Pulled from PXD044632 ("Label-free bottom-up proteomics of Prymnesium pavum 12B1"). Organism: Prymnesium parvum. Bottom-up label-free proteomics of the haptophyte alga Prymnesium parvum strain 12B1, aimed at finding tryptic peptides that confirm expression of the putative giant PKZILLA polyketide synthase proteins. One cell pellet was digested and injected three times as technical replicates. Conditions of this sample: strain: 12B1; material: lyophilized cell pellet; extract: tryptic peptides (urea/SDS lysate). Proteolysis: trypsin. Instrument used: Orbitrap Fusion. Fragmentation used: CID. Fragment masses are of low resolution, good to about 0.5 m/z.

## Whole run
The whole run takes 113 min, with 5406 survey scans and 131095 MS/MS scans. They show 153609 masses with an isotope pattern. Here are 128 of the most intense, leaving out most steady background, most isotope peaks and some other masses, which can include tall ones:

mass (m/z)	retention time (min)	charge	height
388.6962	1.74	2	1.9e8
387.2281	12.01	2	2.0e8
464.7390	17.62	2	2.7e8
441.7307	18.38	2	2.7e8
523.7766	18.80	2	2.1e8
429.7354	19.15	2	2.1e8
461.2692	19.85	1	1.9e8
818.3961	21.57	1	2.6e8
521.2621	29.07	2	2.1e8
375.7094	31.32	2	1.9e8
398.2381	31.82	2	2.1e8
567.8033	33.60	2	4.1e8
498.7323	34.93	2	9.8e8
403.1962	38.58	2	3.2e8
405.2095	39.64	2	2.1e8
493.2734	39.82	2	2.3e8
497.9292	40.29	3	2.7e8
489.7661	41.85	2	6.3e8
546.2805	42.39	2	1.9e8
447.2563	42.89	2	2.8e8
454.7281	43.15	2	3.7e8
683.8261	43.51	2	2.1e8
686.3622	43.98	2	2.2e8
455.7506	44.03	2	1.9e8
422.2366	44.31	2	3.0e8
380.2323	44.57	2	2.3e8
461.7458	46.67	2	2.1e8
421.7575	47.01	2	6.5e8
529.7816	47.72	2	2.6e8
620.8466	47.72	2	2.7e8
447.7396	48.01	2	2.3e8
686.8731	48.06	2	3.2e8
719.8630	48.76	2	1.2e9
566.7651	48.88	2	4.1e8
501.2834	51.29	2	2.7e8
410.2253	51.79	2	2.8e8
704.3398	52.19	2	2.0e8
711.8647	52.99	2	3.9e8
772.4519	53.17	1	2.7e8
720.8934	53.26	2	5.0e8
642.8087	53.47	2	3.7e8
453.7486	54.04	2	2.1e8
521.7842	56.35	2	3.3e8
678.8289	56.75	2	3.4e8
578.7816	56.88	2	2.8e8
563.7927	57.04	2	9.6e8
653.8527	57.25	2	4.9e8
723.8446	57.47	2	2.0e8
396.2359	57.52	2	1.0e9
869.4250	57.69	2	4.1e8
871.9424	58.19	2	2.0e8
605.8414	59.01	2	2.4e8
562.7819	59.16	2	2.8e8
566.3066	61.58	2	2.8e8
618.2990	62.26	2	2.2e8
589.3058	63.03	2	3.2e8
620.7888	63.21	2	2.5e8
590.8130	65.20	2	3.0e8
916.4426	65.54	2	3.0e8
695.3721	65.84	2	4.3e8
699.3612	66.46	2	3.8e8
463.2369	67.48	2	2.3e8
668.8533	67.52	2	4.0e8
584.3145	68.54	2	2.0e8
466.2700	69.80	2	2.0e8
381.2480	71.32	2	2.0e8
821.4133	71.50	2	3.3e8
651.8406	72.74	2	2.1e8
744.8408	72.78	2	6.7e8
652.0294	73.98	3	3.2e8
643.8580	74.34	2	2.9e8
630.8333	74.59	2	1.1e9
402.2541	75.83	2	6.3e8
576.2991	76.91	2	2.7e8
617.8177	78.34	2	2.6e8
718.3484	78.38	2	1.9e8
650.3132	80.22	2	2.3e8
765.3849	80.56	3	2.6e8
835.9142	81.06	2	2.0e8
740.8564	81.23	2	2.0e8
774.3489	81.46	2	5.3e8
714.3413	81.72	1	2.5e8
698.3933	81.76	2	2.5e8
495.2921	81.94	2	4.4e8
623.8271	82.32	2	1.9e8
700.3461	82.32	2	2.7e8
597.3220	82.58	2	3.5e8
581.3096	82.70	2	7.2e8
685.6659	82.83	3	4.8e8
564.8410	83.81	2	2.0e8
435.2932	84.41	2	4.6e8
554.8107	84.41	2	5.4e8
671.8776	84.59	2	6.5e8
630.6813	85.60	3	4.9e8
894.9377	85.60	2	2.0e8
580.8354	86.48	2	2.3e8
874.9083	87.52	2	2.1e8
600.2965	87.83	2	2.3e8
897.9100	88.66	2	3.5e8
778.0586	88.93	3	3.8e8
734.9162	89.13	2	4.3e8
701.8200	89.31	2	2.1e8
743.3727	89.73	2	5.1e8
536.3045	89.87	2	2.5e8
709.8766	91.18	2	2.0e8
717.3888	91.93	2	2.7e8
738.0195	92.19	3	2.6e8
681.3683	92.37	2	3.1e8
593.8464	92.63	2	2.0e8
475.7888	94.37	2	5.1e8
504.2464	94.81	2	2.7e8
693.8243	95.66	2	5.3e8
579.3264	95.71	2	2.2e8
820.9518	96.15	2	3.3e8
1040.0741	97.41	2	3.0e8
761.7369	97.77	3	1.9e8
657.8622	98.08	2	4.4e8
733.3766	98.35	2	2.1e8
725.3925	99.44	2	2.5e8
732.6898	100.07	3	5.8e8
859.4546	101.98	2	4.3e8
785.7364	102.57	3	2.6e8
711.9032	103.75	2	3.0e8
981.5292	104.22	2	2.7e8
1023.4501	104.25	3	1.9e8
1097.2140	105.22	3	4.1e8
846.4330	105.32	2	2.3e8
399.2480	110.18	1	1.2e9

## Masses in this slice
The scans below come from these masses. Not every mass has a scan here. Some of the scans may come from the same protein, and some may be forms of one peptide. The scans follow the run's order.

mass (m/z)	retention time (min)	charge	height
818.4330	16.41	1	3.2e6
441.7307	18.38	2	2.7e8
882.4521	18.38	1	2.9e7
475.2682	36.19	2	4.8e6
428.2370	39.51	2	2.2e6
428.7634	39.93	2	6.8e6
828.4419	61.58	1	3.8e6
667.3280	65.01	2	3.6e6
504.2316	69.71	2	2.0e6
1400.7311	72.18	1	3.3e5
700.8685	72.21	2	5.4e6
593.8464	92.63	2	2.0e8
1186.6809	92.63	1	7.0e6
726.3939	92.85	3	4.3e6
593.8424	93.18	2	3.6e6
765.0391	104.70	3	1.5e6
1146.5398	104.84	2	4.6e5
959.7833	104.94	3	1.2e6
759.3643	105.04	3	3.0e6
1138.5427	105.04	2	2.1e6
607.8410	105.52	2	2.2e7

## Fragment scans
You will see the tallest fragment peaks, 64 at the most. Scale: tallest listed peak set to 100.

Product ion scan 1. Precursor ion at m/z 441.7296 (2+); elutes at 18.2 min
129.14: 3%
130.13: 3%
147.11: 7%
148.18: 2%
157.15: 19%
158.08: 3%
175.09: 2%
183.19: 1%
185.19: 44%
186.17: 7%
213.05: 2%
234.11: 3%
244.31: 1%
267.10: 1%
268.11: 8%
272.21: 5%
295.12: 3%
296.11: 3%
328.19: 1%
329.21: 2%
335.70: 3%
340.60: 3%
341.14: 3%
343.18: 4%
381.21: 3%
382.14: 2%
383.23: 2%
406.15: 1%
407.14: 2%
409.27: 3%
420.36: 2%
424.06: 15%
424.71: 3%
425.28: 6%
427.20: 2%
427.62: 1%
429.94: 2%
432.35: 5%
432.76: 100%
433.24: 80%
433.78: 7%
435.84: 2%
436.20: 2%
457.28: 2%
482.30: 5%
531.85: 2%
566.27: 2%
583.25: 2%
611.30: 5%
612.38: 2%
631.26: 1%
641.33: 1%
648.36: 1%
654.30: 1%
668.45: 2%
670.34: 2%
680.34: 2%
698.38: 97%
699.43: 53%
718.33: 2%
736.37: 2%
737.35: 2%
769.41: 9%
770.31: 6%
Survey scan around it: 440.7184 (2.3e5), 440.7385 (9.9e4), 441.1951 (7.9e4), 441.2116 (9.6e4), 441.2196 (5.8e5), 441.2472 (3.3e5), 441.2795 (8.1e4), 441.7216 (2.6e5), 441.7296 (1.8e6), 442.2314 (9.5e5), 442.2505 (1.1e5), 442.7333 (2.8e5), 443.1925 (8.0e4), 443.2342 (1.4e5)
Peak annotations: y(1)+ +K = 147.11; y(3)+ +YA = 381.21; y(4)+ +T = 482.30; y(5)+ +E = 611.30; y(6)+ +S = 698.38; y(7)+ +A = 769.41; b(2)+ +LA = 185.19; b(3)+ +S = 272.21; y(1)-H2O+ = 129.14; y(6)-H2O+ = 680.34; b(7)-H2O+ = 718.33; a(2)+ = 157.15; parent-H2O++ = 432.76; y(5)+ 13C = 612.38; y(6)+ 13C = 699.43
Proposed peptides:
1. LASETYAK	0.99

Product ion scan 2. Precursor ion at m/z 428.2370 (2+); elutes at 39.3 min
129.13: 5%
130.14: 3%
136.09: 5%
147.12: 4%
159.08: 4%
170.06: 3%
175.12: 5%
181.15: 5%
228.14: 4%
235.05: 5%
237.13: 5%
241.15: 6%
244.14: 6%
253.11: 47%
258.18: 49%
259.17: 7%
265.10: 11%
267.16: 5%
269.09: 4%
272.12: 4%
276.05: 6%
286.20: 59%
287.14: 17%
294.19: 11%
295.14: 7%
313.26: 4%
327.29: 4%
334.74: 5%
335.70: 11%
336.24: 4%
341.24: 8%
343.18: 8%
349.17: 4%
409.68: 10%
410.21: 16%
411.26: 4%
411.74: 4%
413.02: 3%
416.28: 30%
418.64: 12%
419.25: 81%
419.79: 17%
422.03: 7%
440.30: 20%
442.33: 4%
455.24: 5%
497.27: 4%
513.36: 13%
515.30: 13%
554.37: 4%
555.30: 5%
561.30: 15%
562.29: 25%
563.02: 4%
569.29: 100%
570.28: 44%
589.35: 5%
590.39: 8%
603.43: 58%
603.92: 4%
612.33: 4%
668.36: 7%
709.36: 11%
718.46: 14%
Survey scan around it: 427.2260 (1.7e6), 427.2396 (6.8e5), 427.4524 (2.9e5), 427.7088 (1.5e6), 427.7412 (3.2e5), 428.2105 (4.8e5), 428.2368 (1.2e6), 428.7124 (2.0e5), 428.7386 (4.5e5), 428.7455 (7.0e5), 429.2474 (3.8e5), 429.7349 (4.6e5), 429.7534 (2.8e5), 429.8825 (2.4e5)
Peak annotations: no ion series assigned
Proposed peptides: none found

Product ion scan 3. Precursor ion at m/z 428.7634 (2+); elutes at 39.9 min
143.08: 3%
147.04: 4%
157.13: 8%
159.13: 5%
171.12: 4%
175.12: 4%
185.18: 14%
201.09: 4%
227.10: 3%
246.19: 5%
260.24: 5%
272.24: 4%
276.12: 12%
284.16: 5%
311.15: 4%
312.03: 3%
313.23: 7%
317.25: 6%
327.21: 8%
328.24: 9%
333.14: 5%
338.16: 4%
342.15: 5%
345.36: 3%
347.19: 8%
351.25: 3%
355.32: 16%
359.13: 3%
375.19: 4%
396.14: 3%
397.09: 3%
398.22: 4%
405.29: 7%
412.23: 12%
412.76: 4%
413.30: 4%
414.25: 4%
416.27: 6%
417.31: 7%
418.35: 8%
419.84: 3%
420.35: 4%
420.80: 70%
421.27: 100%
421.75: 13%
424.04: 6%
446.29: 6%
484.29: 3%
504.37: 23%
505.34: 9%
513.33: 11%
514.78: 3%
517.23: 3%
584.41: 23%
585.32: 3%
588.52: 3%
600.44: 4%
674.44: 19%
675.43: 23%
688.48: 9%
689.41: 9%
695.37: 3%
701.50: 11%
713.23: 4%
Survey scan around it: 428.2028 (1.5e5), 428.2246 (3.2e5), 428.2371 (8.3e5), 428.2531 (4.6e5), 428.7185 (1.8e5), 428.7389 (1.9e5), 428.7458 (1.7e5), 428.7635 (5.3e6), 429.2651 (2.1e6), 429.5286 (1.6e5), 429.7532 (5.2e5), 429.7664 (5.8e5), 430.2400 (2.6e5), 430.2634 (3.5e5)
Peak annotations: no ion series assigned
Proposed peptides: not identified

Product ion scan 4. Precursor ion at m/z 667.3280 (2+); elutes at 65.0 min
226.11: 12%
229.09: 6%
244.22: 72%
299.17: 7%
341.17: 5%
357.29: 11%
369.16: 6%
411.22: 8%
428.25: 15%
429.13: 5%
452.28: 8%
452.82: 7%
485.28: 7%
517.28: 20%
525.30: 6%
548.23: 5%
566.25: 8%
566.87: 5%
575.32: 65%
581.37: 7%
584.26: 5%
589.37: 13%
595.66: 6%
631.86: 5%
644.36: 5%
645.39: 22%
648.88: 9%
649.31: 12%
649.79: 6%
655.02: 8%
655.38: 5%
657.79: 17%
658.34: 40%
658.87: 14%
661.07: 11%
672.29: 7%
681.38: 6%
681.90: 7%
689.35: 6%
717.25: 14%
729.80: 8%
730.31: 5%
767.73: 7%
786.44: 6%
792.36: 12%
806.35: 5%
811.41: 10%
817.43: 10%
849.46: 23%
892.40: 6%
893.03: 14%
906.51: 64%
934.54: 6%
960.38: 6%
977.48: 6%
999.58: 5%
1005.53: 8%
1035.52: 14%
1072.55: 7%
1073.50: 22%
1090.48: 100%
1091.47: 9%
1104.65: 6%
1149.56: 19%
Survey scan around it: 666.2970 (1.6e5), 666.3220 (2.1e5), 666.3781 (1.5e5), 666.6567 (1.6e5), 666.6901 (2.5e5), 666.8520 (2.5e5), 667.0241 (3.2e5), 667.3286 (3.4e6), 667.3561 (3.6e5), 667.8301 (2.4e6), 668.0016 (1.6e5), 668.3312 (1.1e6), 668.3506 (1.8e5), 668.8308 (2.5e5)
Peak annotations: y(2)+ +PK = 244.22; y(3)+ +I = 357.29; y(4)+ +C[Carbamidomethyl] = 517.28; y(5)+ +Q = 645.39; y(6)+ +F = 792.36; y(7)+ +G = 849.46; y(8)+ +G = 906.51; y(9)+ +E = 1035.52; y(10)+ +N = 1149.56; y(10)++ = 575.32; y(11)++ +I = 631.86; b(3)+ +AIN = 299.17; b(4)+ +E = 428.25; b(5)+ +G = 485.28; b(7)+ +GF = 689.35; b(8)+ +Q = 817.43; b(9)+ +C[Carbamidomethyl] = 977.48; b(10)+ +I = 1090.48; y(2)-H2O+ = 226.11; y(10)-H2O++ = 566.25; b(4)-NH3+ = 411.22; b(6)-NH3+ = 525.30; b(7)-NH3+ = 672.29; b(9)-NH3+ = 960.38; b(10)-H2O+ = 1072.55; b(10)-NH3+ = 1073.50; parent-H2O++ = 658.34; b(4)+ 13C = 429.13; b(10)+ 13C = 1091.47
Proposed peptides:
1. AINEGGFQC[Carbamidomethyl]IPK	0.99

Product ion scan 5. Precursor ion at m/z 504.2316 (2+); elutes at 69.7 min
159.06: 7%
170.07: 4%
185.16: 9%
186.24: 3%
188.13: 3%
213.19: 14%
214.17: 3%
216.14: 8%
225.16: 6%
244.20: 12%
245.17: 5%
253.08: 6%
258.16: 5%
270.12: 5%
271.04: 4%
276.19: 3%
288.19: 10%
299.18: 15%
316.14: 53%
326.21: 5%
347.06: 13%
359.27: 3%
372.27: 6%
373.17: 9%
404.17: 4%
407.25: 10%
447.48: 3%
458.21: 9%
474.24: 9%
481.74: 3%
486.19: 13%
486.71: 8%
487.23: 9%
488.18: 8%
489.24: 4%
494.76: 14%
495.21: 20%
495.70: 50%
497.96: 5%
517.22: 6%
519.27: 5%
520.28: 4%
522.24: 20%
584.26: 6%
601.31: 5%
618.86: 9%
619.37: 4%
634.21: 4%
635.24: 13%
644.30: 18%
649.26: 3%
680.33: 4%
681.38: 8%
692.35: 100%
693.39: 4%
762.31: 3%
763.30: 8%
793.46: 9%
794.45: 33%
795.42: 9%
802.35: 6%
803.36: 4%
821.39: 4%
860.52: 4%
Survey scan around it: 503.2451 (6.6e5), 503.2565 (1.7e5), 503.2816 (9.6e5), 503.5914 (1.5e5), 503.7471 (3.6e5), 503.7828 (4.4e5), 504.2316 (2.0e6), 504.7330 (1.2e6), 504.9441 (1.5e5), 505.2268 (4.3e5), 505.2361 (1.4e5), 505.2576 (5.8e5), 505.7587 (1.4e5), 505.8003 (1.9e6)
Peak annotations: y(2)+ +TR = 276.19; y(3)+ +M = 407.25; y(4)+ +D = 522.24; y(5)+ +I = 635.24; y(6)+ +G = 692.35; y(7)+ +E = 821.39; b(2)+ +WE = 316.14; b(3)+ +G = 373.17; b(4)+ +I = 486.19; b(5)+ +D = 601.31; y(2)-H2O+ = 258.16; a(2)+ = 288.19; a(4)+ = 458.21; parent-H2O++ = 495.70; y(6)+ 13C = 693.39
Proposed peptides:
1. WEGIDMTR	0.99

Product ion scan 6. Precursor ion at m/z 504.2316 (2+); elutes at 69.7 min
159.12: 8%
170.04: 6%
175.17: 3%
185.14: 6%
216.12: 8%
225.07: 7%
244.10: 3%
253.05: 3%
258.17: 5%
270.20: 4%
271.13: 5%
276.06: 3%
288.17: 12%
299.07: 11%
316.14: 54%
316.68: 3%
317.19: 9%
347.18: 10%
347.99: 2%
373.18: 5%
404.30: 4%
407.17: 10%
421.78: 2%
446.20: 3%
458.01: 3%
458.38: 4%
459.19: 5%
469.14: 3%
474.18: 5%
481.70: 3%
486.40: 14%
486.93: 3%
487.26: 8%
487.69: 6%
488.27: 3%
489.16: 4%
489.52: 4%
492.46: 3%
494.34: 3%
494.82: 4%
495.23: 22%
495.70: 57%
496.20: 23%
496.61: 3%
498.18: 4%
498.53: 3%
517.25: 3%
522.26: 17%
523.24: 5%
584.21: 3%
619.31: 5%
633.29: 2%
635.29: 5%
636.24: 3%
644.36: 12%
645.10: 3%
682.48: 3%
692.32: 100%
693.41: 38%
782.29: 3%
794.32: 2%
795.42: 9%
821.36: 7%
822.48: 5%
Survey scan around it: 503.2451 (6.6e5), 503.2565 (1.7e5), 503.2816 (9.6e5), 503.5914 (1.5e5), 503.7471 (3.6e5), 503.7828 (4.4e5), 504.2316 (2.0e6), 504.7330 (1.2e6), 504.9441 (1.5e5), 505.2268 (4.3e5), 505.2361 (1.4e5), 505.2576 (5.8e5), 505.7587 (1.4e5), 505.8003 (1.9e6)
The same precursor as scan 5 and at about the same time. Recurring here: scan 5's b(2)+, b(3)+, b(4)+, y(3)+, y(4)+, y(5)+, y(6)+ and y(7)+.
Peak annotations: y(1)+ +R = 175.17; y(3)+ +MT = 407.17; y(4)+ +D = 522.26; y(5)+ +I = 635.29; y(6)+ +G = 692.32; y(7)+ +E = 821.36; b(2)+ +WE = 316.14; b(3)+ +G = 373.18; b(4)+ +I = 486.40; y(2)-H2O+ = 258.17; b(2)-NH3+ = 299.07; a(2)+ = 288.17; parent-H2O++ = 495.70; parent-NH3++ = 496.20; y(4)+ 13C = 523.24; y(6)+ 13C = 693.41
Proposed peptides:
1. WEGIDMTR	0.99

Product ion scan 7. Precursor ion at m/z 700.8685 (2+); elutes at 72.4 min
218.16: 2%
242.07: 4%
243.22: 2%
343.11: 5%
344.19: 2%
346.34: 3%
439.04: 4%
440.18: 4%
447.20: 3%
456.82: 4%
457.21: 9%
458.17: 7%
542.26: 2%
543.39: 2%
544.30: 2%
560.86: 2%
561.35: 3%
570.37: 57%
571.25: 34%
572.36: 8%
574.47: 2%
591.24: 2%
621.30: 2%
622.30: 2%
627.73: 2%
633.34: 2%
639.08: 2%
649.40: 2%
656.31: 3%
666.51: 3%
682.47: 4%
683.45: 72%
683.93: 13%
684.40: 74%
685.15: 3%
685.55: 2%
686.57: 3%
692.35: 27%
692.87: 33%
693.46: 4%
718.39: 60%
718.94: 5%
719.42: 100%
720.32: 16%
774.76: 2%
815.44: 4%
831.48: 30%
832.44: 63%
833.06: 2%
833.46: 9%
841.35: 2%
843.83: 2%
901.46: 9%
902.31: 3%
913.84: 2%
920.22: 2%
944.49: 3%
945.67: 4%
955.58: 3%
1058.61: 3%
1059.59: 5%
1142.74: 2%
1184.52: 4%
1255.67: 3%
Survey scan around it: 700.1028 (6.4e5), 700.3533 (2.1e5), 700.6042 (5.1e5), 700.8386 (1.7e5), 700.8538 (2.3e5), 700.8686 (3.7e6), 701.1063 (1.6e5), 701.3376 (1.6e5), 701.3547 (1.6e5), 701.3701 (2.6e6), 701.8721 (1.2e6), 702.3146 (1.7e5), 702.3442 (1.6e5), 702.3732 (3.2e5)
Peak annotations: y(2)+ +AK = 218.16; y(4)+ +GA = 346.34; y(5)+ +T = 447.20; y(7)+ +SS = 621.30; y(8)+ +P = 718.39; y(9)+ +I = 831.48; y(10)+ +I = 944.49; y(11)+ +N = 1058.61; b(3)+ +[Formyl]-AAA = 242.07; b(4)+ +T = 343.11; b(5)+ +N = 457.21; b(6)+ +I = 570.37; b(7)+ +I = 683.45; b(5)-NH3+ = 440.18; a(6)+ = 542.26
Proposed peptides:
1. [Formyl]-AAATNIIPSSTGAAK	0.90

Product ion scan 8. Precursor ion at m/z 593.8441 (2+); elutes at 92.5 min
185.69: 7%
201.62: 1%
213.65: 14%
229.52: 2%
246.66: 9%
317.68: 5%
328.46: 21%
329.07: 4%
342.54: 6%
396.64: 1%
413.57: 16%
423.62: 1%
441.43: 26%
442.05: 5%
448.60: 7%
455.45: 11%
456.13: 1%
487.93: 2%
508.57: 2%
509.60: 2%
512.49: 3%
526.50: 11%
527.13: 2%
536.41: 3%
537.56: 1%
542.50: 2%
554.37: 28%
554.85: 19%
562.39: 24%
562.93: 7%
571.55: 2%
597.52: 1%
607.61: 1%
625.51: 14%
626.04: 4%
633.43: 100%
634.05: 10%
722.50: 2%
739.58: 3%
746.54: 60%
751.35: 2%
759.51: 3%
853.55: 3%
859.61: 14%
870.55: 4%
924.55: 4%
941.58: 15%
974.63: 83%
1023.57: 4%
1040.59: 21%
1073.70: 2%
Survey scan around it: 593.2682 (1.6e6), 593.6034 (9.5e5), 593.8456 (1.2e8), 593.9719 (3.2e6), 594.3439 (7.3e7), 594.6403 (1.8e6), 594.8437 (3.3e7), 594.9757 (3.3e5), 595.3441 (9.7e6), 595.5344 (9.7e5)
Peak annotations: y(4)+ = 448.60; y(5)+ +N = 562.39; y(6)+ +A = 633.43; y(7)+ +I = 746.54; y(8)+ +L = 859.61; y(9)+ +D = 974.63; y(9)++ = 487.93; b(3)+ +LVD = 328.46; b(4)+ +L = 441.43; b(5)+ +I = 554.37; b(6)+ +A = 625.51; b(7)+ +N = 739.58; b(8)+ +M = 870.55; b(9)+ +A = 941.58; b(10)+ +V = 1040.59; b(5)-H2O+ = 536.41; b(7)-NH3+ = 722.50; b(8)-NH3+ = 853.55; b(9)-NH3+ = 924.55; b(10)-NH3+ = 1023.57; a(4)+ = 413.57; a(5)+ = 526.50; b(5)-H2O+ 13C = 537.56
Proposed peptides:
1. LVDLIANMAVK	0.99

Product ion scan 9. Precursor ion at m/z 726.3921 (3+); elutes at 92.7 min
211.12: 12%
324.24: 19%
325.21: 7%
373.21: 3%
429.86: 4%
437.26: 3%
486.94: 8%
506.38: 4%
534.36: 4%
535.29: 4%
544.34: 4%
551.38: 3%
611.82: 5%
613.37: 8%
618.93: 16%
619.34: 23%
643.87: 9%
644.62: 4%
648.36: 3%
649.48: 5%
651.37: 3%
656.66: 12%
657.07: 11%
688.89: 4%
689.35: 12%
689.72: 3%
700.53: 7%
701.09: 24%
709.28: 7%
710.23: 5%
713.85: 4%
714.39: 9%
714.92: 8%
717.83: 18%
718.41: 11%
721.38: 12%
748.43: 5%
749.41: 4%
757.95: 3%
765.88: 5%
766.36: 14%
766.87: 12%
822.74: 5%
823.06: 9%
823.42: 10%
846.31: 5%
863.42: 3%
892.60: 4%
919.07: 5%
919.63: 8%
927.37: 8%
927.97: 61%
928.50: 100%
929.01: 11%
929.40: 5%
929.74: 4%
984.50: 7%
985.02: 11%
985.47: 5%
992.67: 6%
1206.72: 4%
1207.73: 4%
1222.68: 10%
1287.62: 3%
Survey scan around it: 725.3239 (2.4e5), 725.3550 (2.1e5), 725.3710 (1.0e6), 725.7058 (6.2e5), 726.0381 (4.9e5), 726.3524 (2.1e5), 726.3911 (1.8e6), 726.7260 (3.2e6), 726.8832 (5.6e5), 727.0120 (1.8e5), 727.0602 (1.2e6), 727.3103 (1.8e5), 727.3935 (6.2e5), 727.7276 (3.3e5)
Peak annotations: y(6)+ = 721.38; y(9)++ +DNH = 544.34; y(14)++ = 766.36; y(17)++ +PIL = 927.97; y(17)+++ = 618.93; y(18)+++ +L = 656.66; b(2)+ +LP = 211.12; b(3)+ +L = 324.24; b(5)+ +PI = 534.36; b(9)+ = 892.60
Proposed peptides:
1. LPLPILSGTPTDNHGNYIVR	0.90

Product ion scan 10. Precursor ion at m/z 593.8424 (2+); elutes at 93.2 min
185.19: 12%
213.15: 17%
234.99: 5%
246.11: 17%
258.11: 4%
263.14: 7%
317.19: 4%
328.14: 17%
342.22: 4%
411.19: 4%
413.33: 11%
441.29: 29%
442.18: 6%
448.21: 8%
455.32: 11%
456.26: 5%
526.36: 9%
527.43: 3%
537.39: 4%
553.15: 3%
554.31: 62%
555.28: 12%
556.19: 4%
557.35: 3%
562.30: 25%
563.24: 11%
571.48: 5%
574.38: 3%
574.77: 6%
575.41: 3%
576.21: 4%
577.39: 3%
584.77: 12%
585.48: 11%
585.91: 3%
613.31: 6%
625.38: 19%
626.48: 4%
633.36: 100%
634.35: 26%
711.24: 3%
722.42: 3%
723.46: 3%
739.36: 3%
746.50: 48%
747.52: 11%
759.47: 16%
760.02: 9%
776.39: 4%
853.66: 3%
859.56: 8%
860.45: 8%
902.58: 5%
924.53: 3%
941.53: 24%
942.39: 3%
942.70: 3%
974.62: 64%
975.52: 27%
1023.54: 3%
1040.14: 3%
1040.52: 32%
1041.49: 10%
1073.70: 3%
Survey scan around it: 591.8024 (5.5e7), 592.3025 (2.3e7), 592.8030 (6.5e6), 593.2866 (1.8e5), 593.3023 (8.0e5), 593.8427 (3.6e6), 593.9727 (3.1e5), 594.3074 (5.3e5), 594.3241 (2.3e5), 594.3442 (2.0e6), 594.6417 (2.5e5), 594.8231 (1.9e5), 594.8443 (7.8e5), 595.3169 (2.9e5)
The same precursor as scan 8. Shared peaks include that scan's b(9)+, b(10)+, y(4)+, y(5)+, y(6)+, y(7)+, y(8)+ and y(9)+.
Peak annotations: y(2)+ +VK = 246.11; y(3)+ +A = 317.19; y(4)+ +M = 448.21; y(5)+ +N = 562.30; y(6)+ +A = 633.36; y(7)+ +I = 746.50; y(8)+ +L = 859.56; y(9)+ +D = 974.62; y(10)+ +V = 1073.70; b(2)+ +LV = 213.15; b(3)+ +D = 328.14; b(4)+ +L = 441.29; b(5)+ +I = 554.31; b(6)+ +A = 625.38; b(7)+ +N = 739.36; b(9)+ +MA = 941.53; b(10)+ +V = 1040.52; b(7)-NH3+ = 722.42; b(9)-NH3+ = 924.53; b(10)-NH3+ = 1023.54; a(2)+ = 185.19; a(4)+ = 413.33; a(5)+ = 526.36; parent-H2O++ = 584.77; b(4)+ 13C = 442.18; b(5)+ 13C = 555.28; y(5)+ 13C = 563.24; b(6)+ 13C = 626.48; y(6)+ 13C = 634.35; y(7)+ 13C = 747.52; b(9)+ 13C = 942.39; y(9)+ 13C = 975.52; b(10)+ 13C = 1041.49
Proposed peptides:
1. LVDLIANMAVK	0.99

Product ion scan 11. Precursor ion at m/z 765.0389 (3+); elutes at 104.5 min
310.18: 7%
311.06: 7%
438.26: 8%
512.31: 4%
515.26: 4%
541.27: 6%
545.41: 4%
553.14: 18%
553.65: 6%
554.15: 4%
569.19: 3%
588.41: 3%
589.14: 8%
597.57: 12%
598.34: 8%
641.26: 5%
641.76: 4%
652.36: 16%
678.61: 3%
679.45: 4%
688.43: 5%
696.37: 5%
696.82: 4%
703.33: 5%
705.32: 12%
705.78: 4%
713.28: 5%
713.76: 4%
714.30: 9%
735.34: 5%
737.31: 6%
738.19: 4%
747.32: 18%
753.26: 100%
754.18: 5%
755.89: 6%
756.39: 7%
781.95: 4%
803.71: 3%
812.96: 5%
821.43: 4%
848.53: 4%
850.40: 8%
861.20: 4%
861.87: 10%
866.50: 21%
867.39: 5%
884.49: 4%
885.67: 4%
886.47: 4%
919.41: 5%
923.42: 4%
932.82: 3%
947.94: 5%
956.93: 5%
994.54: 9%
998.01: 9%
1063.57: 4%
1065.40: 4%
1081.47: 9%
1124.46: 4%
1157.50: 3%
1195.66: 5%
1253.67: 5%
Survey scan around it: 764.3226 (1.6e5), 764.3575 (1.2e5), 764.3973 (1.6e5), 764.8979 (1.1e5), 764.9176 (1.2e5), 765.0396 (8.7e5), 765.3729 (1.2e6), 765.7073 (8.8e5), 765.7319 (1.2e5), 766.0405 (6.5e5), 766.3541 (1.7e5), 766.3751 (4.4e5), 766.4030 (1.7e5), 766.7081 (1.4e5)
Peak annotations: y(4)+ = 438.26; y(5)+ +D = 553.14; y(6)+ +V = 652.36; y(7)+ +T = 753.26; y(8)+ +L = 866.50; y(9)+ +Q = 994.54; y(10)+ +S = 1081.47; y(12)+ +TA = 1253.67; y(15)++ +HAT = 781.95; y(19)++ = 998.01; b(16)++ = 821.43; y(7)-H2O+ = 735.34; y(8)-H2O+ = 848.53; y(10)-H2O+ = 1063.57; b(17)-H2O++ = 861.87; b(14)-H2O++ or y(14)-NH3++ = 705.32; b(14)++ or b(7)-NH3+ = 714.30; y(7)+ 13C = 754.18; y(8)+ 13C = 867.39
Proposed peptides:
1. QGLMTTVHATTASQLTVDGSM[Oxidation]K	0.99

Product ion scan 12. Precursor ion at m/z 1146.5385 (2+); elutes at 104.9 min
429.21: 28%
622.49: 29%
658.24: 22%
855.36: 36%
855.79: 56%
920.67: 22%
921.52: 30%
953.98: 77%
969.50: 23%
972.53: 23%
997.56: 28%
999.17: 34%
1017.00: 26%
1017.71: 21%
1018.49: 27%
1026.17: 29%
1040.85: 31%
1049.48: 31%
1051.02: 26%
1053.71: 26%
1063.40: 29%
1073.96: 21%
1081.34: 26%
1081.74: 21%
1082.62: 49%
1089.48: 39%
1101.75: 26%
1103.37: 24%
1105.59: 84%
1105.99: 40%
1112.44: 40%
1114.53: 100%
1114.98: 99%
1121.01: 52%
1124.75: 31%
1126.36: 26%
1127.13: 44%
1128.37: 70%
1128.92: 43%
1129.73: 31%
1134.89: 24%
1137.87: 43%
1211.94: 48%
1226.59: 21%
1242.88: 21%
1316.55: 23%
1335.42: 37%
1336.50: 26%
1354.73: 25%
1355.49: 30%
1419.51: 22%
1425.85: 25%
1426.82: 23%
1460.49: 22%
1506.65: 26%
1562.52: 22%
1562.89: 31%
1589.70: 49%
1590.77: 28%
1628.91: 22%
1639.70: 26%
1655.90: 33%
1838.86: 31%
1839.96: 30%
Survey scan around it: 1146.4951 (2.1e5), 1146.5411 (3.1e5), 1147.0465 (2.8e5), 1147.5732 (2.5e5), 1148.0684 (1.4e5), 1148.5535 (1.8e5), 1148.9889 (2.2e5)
Peak annotations: y(10)+ = 1081.34; y(13)+ +TTA = 1354.73; y(14)+ +A = 1425.85; y(15)+ +H = 1562.89; b(4)+ = 429.21; y(10)-H2O+ = 1063.40; y(20)-H2O++ = 1053.71; b(9)-NH3+ = 921.52; parent-H2O++ = 1137.87; y(14)+ 13C = 1426.82
Proposed peptides:
1. [Gln->pyro-Glu]-QGLM[Oxidation]TTVHATTASQLTVDGSM[Oxidation]K	0.90

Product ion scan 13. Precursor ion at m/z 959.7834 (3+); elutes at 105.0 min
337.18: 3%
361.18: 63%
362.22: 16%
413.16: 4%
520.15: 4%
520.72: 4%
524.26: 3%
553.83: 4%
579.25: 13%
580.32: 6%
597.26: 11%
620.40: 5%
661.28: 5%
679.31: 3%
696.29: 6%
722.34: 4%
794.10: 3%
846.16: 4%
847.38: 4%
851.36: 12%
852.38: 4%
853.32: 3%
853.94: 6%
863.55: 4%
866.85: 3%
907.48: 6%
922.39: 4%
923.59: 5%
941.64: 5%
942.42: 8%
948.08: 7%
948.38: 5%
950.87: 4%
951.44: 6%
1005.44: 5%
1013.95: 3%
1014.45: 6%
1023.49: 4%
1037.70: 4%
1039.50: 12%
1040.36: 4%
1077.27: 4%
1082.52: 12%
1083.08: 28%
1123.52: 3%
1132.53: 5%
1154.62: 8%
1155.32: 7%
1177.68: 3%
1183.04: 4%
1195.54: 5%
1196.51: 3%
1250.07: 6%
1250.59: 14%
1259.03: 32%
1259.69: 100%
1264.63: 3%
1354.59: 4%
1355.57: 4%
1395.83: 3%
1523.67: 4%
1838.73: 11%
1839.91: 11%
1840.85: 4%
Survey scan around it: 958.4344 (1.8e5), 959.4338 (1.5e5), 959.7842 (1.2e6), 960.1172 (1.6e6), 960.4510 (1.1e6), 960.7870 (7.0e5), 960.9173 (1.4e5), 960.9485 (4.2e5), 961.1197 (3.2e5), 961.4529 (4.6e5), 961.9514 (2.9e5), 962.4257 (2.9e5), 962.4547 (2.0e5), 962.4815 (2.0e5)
Peak annotations: y(2)+ +WR = 361.18; y(5)+ +GSD = 620.40; y(9)+ = 1039.50; y(10)+ +D = 1154.62; y(12)+ +TV = 1354.59; y(19)++ = 1013.95; y(20)++ +H = 1082.52; b(4)+ = 413.16; b(8)+ = 851.36; b(9)+ +A = 922.39; b(10)+ +T = 1023.49; b(12)+ +TA = 1195.54; b(15)+ +SQL = 1523.67; b(18)+ +TVD = 1838.73; b(19)++ +G = 948.38; b(25)++ = 1259.03; y(16)-H2O+++ = 579.25; b(6)-H2O+ = 597.26; b(7)-H2O+ = 696.29; b(12)-H2O+ = 1177.68; b(13)-H2O+ = 1264.63; b(25)-H2O++ = 1250.07; y(2)+ 13C = 362.22; b(8)+ 13C = 852.38; y(9)+ 13C = 1040.36; b(12)+ 13C = 1196.51; b(18)+ 13C = 1839.91
Proposed peptides:
1. [Gln->pyro-Glu]-QGLMTTVHATTASQLTVDGSM[Oxidation]KGSDWR	0.99

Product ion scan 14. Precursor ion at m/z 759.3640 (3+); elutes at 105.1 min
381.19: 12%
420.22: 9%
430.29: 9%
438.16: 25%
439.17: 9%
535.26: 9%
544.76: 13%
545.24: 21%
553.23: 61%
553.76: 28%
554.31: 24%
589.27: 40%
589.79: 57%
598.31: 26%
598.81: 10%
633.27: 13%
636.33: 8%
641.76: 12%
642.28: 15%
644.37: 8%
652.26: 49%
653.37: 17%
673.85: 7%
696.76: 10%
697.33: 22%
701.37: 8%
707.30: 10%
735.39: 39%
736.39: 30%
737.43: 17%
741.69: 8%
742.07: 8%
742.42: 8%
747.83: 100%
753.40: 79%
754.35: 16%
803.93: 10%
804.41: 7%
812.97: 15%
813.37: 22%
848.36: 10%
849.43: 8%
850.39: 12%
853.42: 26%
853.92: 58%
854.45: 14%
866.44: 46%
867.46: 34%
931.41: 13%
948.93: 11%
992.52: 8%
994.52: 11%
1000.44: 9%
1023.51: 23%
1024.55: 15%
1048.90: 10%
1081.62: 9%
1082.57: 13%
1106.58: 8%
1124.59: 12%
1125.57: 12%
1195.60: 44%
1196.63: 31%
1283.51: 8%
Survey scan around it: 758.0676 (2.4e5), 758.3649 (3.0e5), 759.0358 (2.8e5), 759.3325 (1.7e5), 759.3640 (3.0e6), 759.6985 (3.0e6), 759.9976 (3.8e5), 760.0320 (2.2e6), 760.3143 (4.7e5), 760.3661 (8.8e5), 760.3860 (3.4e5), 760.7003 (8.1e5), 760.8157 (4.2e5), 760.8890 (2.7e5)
Compared with scan 11, the neutral mass is about 17.02 Da lighter. The peaks in common include scan 11's y(4)+, y(5)+, y(6)+, y(7)+, y(8)+, y(9)+ and y(10)+. Shifted by that mass, divided by the ion's charge: scan 11's b(16)++ to 813.37.
Peak annotations: y(3)+ +SM[Oxidation]K = 381.19; y(4)+ +G = 438.16; y(5)+ +D = 553.23; y(6)+ +V = 652.26; y(7)+ +T = 753.40; y(8)+ +L = 866.44; y(9)+ +Q = 994.52; y(10)+ +S = 1081.62; b(10)+ = 1023.51; b(11)+ +T = 1124.59; b(12)+ +A = 1195.60; b(13)++ +S = 642.28; b(16)++ +QLT = 813.37; b(19)++ +VDG = 948.93; y(4)-H2O+ = 420.22; y(5)-H2O+ = 535.26; y(7)-H2O+ = 735.39; b(11)-H2O+ = 1106.58; b(11)-H2O++ = 553.76; b(12)-H2O++ = 589.27; b(16)-H2O++ = 803.93; b(17)-H2O++ = 853.42; b(12)++ or b(6)-NH3+ = 598.31; y(4)+ 13C = 439.17; y(6)+ 13C = 653.37; y(7)+ 13C = 754.35; b(10)+ 13C = 1024.55; b(12)+ 13C = 1196.63
Proposed peptides:
1. [Gln->pyro-Glu]-QGLMTTVHATTASQLTVDGSM[Oxidation]K	0.99

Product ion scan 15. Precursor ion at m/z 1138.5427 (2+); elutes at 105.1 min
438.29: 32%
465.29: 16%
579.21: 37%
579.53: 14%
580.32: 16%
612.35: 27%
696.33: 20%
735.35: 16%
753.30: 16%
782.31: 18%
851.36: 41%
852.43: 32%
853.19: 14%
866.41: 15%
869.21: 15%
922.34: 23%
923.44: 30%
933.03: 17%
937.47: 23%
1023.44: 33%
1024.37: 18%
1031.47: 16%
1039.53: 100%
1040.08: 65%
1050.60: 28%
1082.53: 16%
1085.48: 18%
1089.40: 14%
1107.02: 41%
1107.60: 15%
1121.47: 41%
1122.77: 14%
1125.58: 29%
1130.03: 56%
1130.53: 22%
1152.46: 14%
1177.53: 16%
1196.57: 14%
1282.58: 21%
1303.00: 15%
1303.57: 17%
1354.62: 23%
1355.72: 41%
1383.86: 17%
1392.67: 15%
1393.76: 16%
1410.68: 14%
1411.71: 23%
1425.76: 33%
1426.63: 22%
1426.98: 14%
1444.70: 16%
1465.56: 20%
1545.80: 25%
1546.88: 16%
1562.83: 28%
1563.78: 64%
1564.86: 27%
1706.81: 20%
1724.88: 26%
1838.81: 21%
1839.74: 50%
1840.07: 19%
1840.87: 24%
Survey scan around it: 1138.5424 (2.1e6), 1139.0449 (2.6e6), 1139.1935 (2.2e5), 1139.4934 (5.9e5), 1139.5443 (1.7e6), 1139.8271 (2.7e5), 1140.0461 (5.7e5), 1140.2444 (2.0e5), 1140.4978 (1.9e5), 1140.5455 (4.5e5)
Same neutral mass as scan 14, in a different charge state and at about the same time. Shared peaks include scan 14's b(10)+, y(4)+, y(7)+ and y(8)+.
Peak annotations: y(4)+ = 438.29; y(7)+ +TVD = 753.30; y(8)+ +L = 866.41; y(11)+ +ASQ = 1152.46; y(13)+ +TT = 1354.62; y(14)+ +A = 1425.76; y(15)+ +H = 1562.83; b(8)+ = 851.36; b(9)+ +A = 922.34; b(10)+ +T = 1023.44; b(13)+ +TAS = 1282.58; b(14)+ +Q = 1410.68; b(18)+ = 1838.81; y(7)-H2O+ = 735.35; y(15)-NH3+ = 1545.80; b(7)-H2O+ = 696.33; b(11)-NH3+ = 1107.60; b(12)-H2O+ = 1177.53; b(14)-H2O+ = 1392.67; b(14)-NH3+ = 1393.76; b(17)-NH3+ = 1706.81; parent-H2O++ = 1130.03; b(10)+ 13C = 1024.37; y(14)+ 13C = 1426.63; y(15)-NH3+ 13C = 1546.88
Proposed peptides:
1. [Gln->pyro-Glu]-QGLMTTVHATTASQLTVDGSM[Oxidation]K	0.90

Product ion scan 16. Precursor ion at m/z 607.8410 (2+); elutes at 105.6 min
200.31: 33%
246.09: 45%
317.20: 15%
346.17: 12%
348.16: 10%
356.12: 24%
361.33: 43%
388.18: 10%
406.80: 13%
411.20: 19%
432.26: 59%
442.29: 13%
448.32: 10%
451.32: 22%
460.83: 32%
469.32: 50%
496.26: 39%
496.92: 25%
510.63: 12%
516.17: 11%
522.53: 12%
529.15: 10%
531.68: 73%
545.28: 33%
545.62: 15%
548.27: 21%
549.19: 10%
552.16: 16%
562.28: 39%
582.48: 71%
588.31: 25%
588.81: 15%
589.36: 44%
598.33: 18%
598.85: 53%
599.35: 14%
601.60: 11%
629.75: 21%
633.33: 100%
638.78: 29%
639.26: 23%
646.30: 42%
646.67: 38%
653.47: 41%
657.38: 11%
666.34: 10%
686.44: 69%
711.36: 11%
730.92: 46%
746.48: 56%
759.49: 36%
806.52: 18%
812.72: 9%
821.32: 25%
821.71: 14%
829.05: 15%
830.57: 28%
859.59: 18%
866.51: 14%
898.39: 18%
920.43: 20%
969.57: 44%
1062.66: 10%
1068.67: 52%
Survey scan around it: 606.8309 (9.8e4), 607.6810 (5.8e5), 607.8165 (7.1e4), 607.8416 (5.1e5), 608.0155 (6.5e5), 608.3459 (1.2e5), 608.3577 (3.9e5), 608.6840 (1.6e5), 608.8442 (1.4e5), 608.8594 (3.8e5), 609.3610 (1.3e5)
Relative to scan 8, this peptide measures about 27.99 Da heavier. The peaks in common include that scan's y(4)+, y(5)+, y(6)+, y(7)+ and y(8)+. Moved by the same mass: that scan's b(3)+ to 356.12, b(4)+ to 469.32, b(5)+ to 582.48, b(6)+ to 653.47, b(8)+ to 898.39.
Peak annotations: y(2)+ +VK = 246.09; y(4)+ +MA = 448.32; y(5)+ +N = 562.28; y(6)+ +A = 633.33; y(7)+ +I = 746.48; y(8)+ +L = 859.59; b(3)+ +[Formyl]-LVD = 356.12; b(4)+ +L = 469.32; b(5)+ +I = 582.48; b(6)+ +A = 653.47; b(8)+ +NM = 898.39; b(9)+ +A = 969.57; b(10)+ +V = 1068.67; b(4)-H2O+ = 451.32; y(3)+ or y(6)++ = 317.20; parent-H2O++ = 598.85
Proposed peptides:
1. [Formyl]-LVDLIANMAVK	0.90

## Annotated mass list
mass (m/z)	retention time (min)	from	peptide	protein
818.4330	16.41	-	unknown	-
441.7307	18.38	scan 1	LASETYAK	GapC-I
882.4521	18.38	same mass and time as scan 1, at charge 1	LASETYAK	GapC-I
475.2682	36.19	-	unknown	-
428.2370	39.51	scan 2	unknown	-
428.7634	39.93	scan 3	unknown	-
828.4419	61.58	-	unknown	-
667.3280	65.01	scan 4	AINEGGFQC[Carbamidomethyl]IPK	Electron transfer flavoprotein-ubiquinone oxidoreductase (A0AB34IT03)
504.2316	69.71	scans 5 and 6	WEGIDMTR	Electron transfer flavoprotein-ubiquinone oxidoreductase (A0AB34IT03)
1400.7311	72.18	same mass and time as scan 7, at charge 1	[Formyl]-AAATNIIPSSTGAAK	GapC-I
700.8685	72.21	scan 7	[Formyl]-AAATNIIPSSTGAAK	GapC-I
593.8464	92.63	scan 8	LVDLIANMAVK	GapC-I
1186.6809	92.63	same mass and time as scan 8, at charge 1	LVDLIANMAVK	GapC-I
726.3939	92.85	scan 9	LPLPILSGTPTDNHGNYIVR	Electron transfer flavoprotein-ubiquinone oxidoreductase (A0AB34IT03)
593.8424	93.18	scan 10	LVDLIANMAVK	GapC-I
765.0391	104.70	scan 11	QGLMTTVHATTASQLTVDGSM[Oxidation]K	GapC-I
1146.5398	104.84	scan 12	[Gln->pyro-Glu]-QGLM[Oxidation]TTVHATTASQLTVDGSM[Oxidation]K	GapC-I
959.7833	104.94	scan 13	[Gln->pyro-Glu]-QGLMTTVHATTASQLTVDGSM[Oxidation]KGSDWR	GapC-I
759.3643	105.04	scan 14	[Gln->pyro-Glu]-QGLMTTVHATTASQLTVDGSM[Oxidation]K	GapC-I
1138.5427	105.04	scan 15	[Gln->pyro-Glu]-QGLMTTVHATTASQLTVDGSM[Oxidation]K	GapC-I
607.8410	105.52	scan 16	[Formyl]-LVDLIANMAVK	GapC-I

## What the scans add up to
- Scans 1, 7, 8, 10, 11, 12, 13, 14, 15 and 16: 5 peptides of Glyceraldehyde-3-phosphate dehydrogenase (GapC-I, X2DAR9). These scans cover residues 218-244, 248-262, 311-318 and 371-381 of its 392 residues.
- Scans 4, 5, 6 and 9: 3 peptides of Electron transfer flavoprotein-ubiquinone oxidoreductase (AB1Y20_007955, A0AB34IT03). These scans cover residues 41-48, 141-160 and 352-363 of its 617 residues.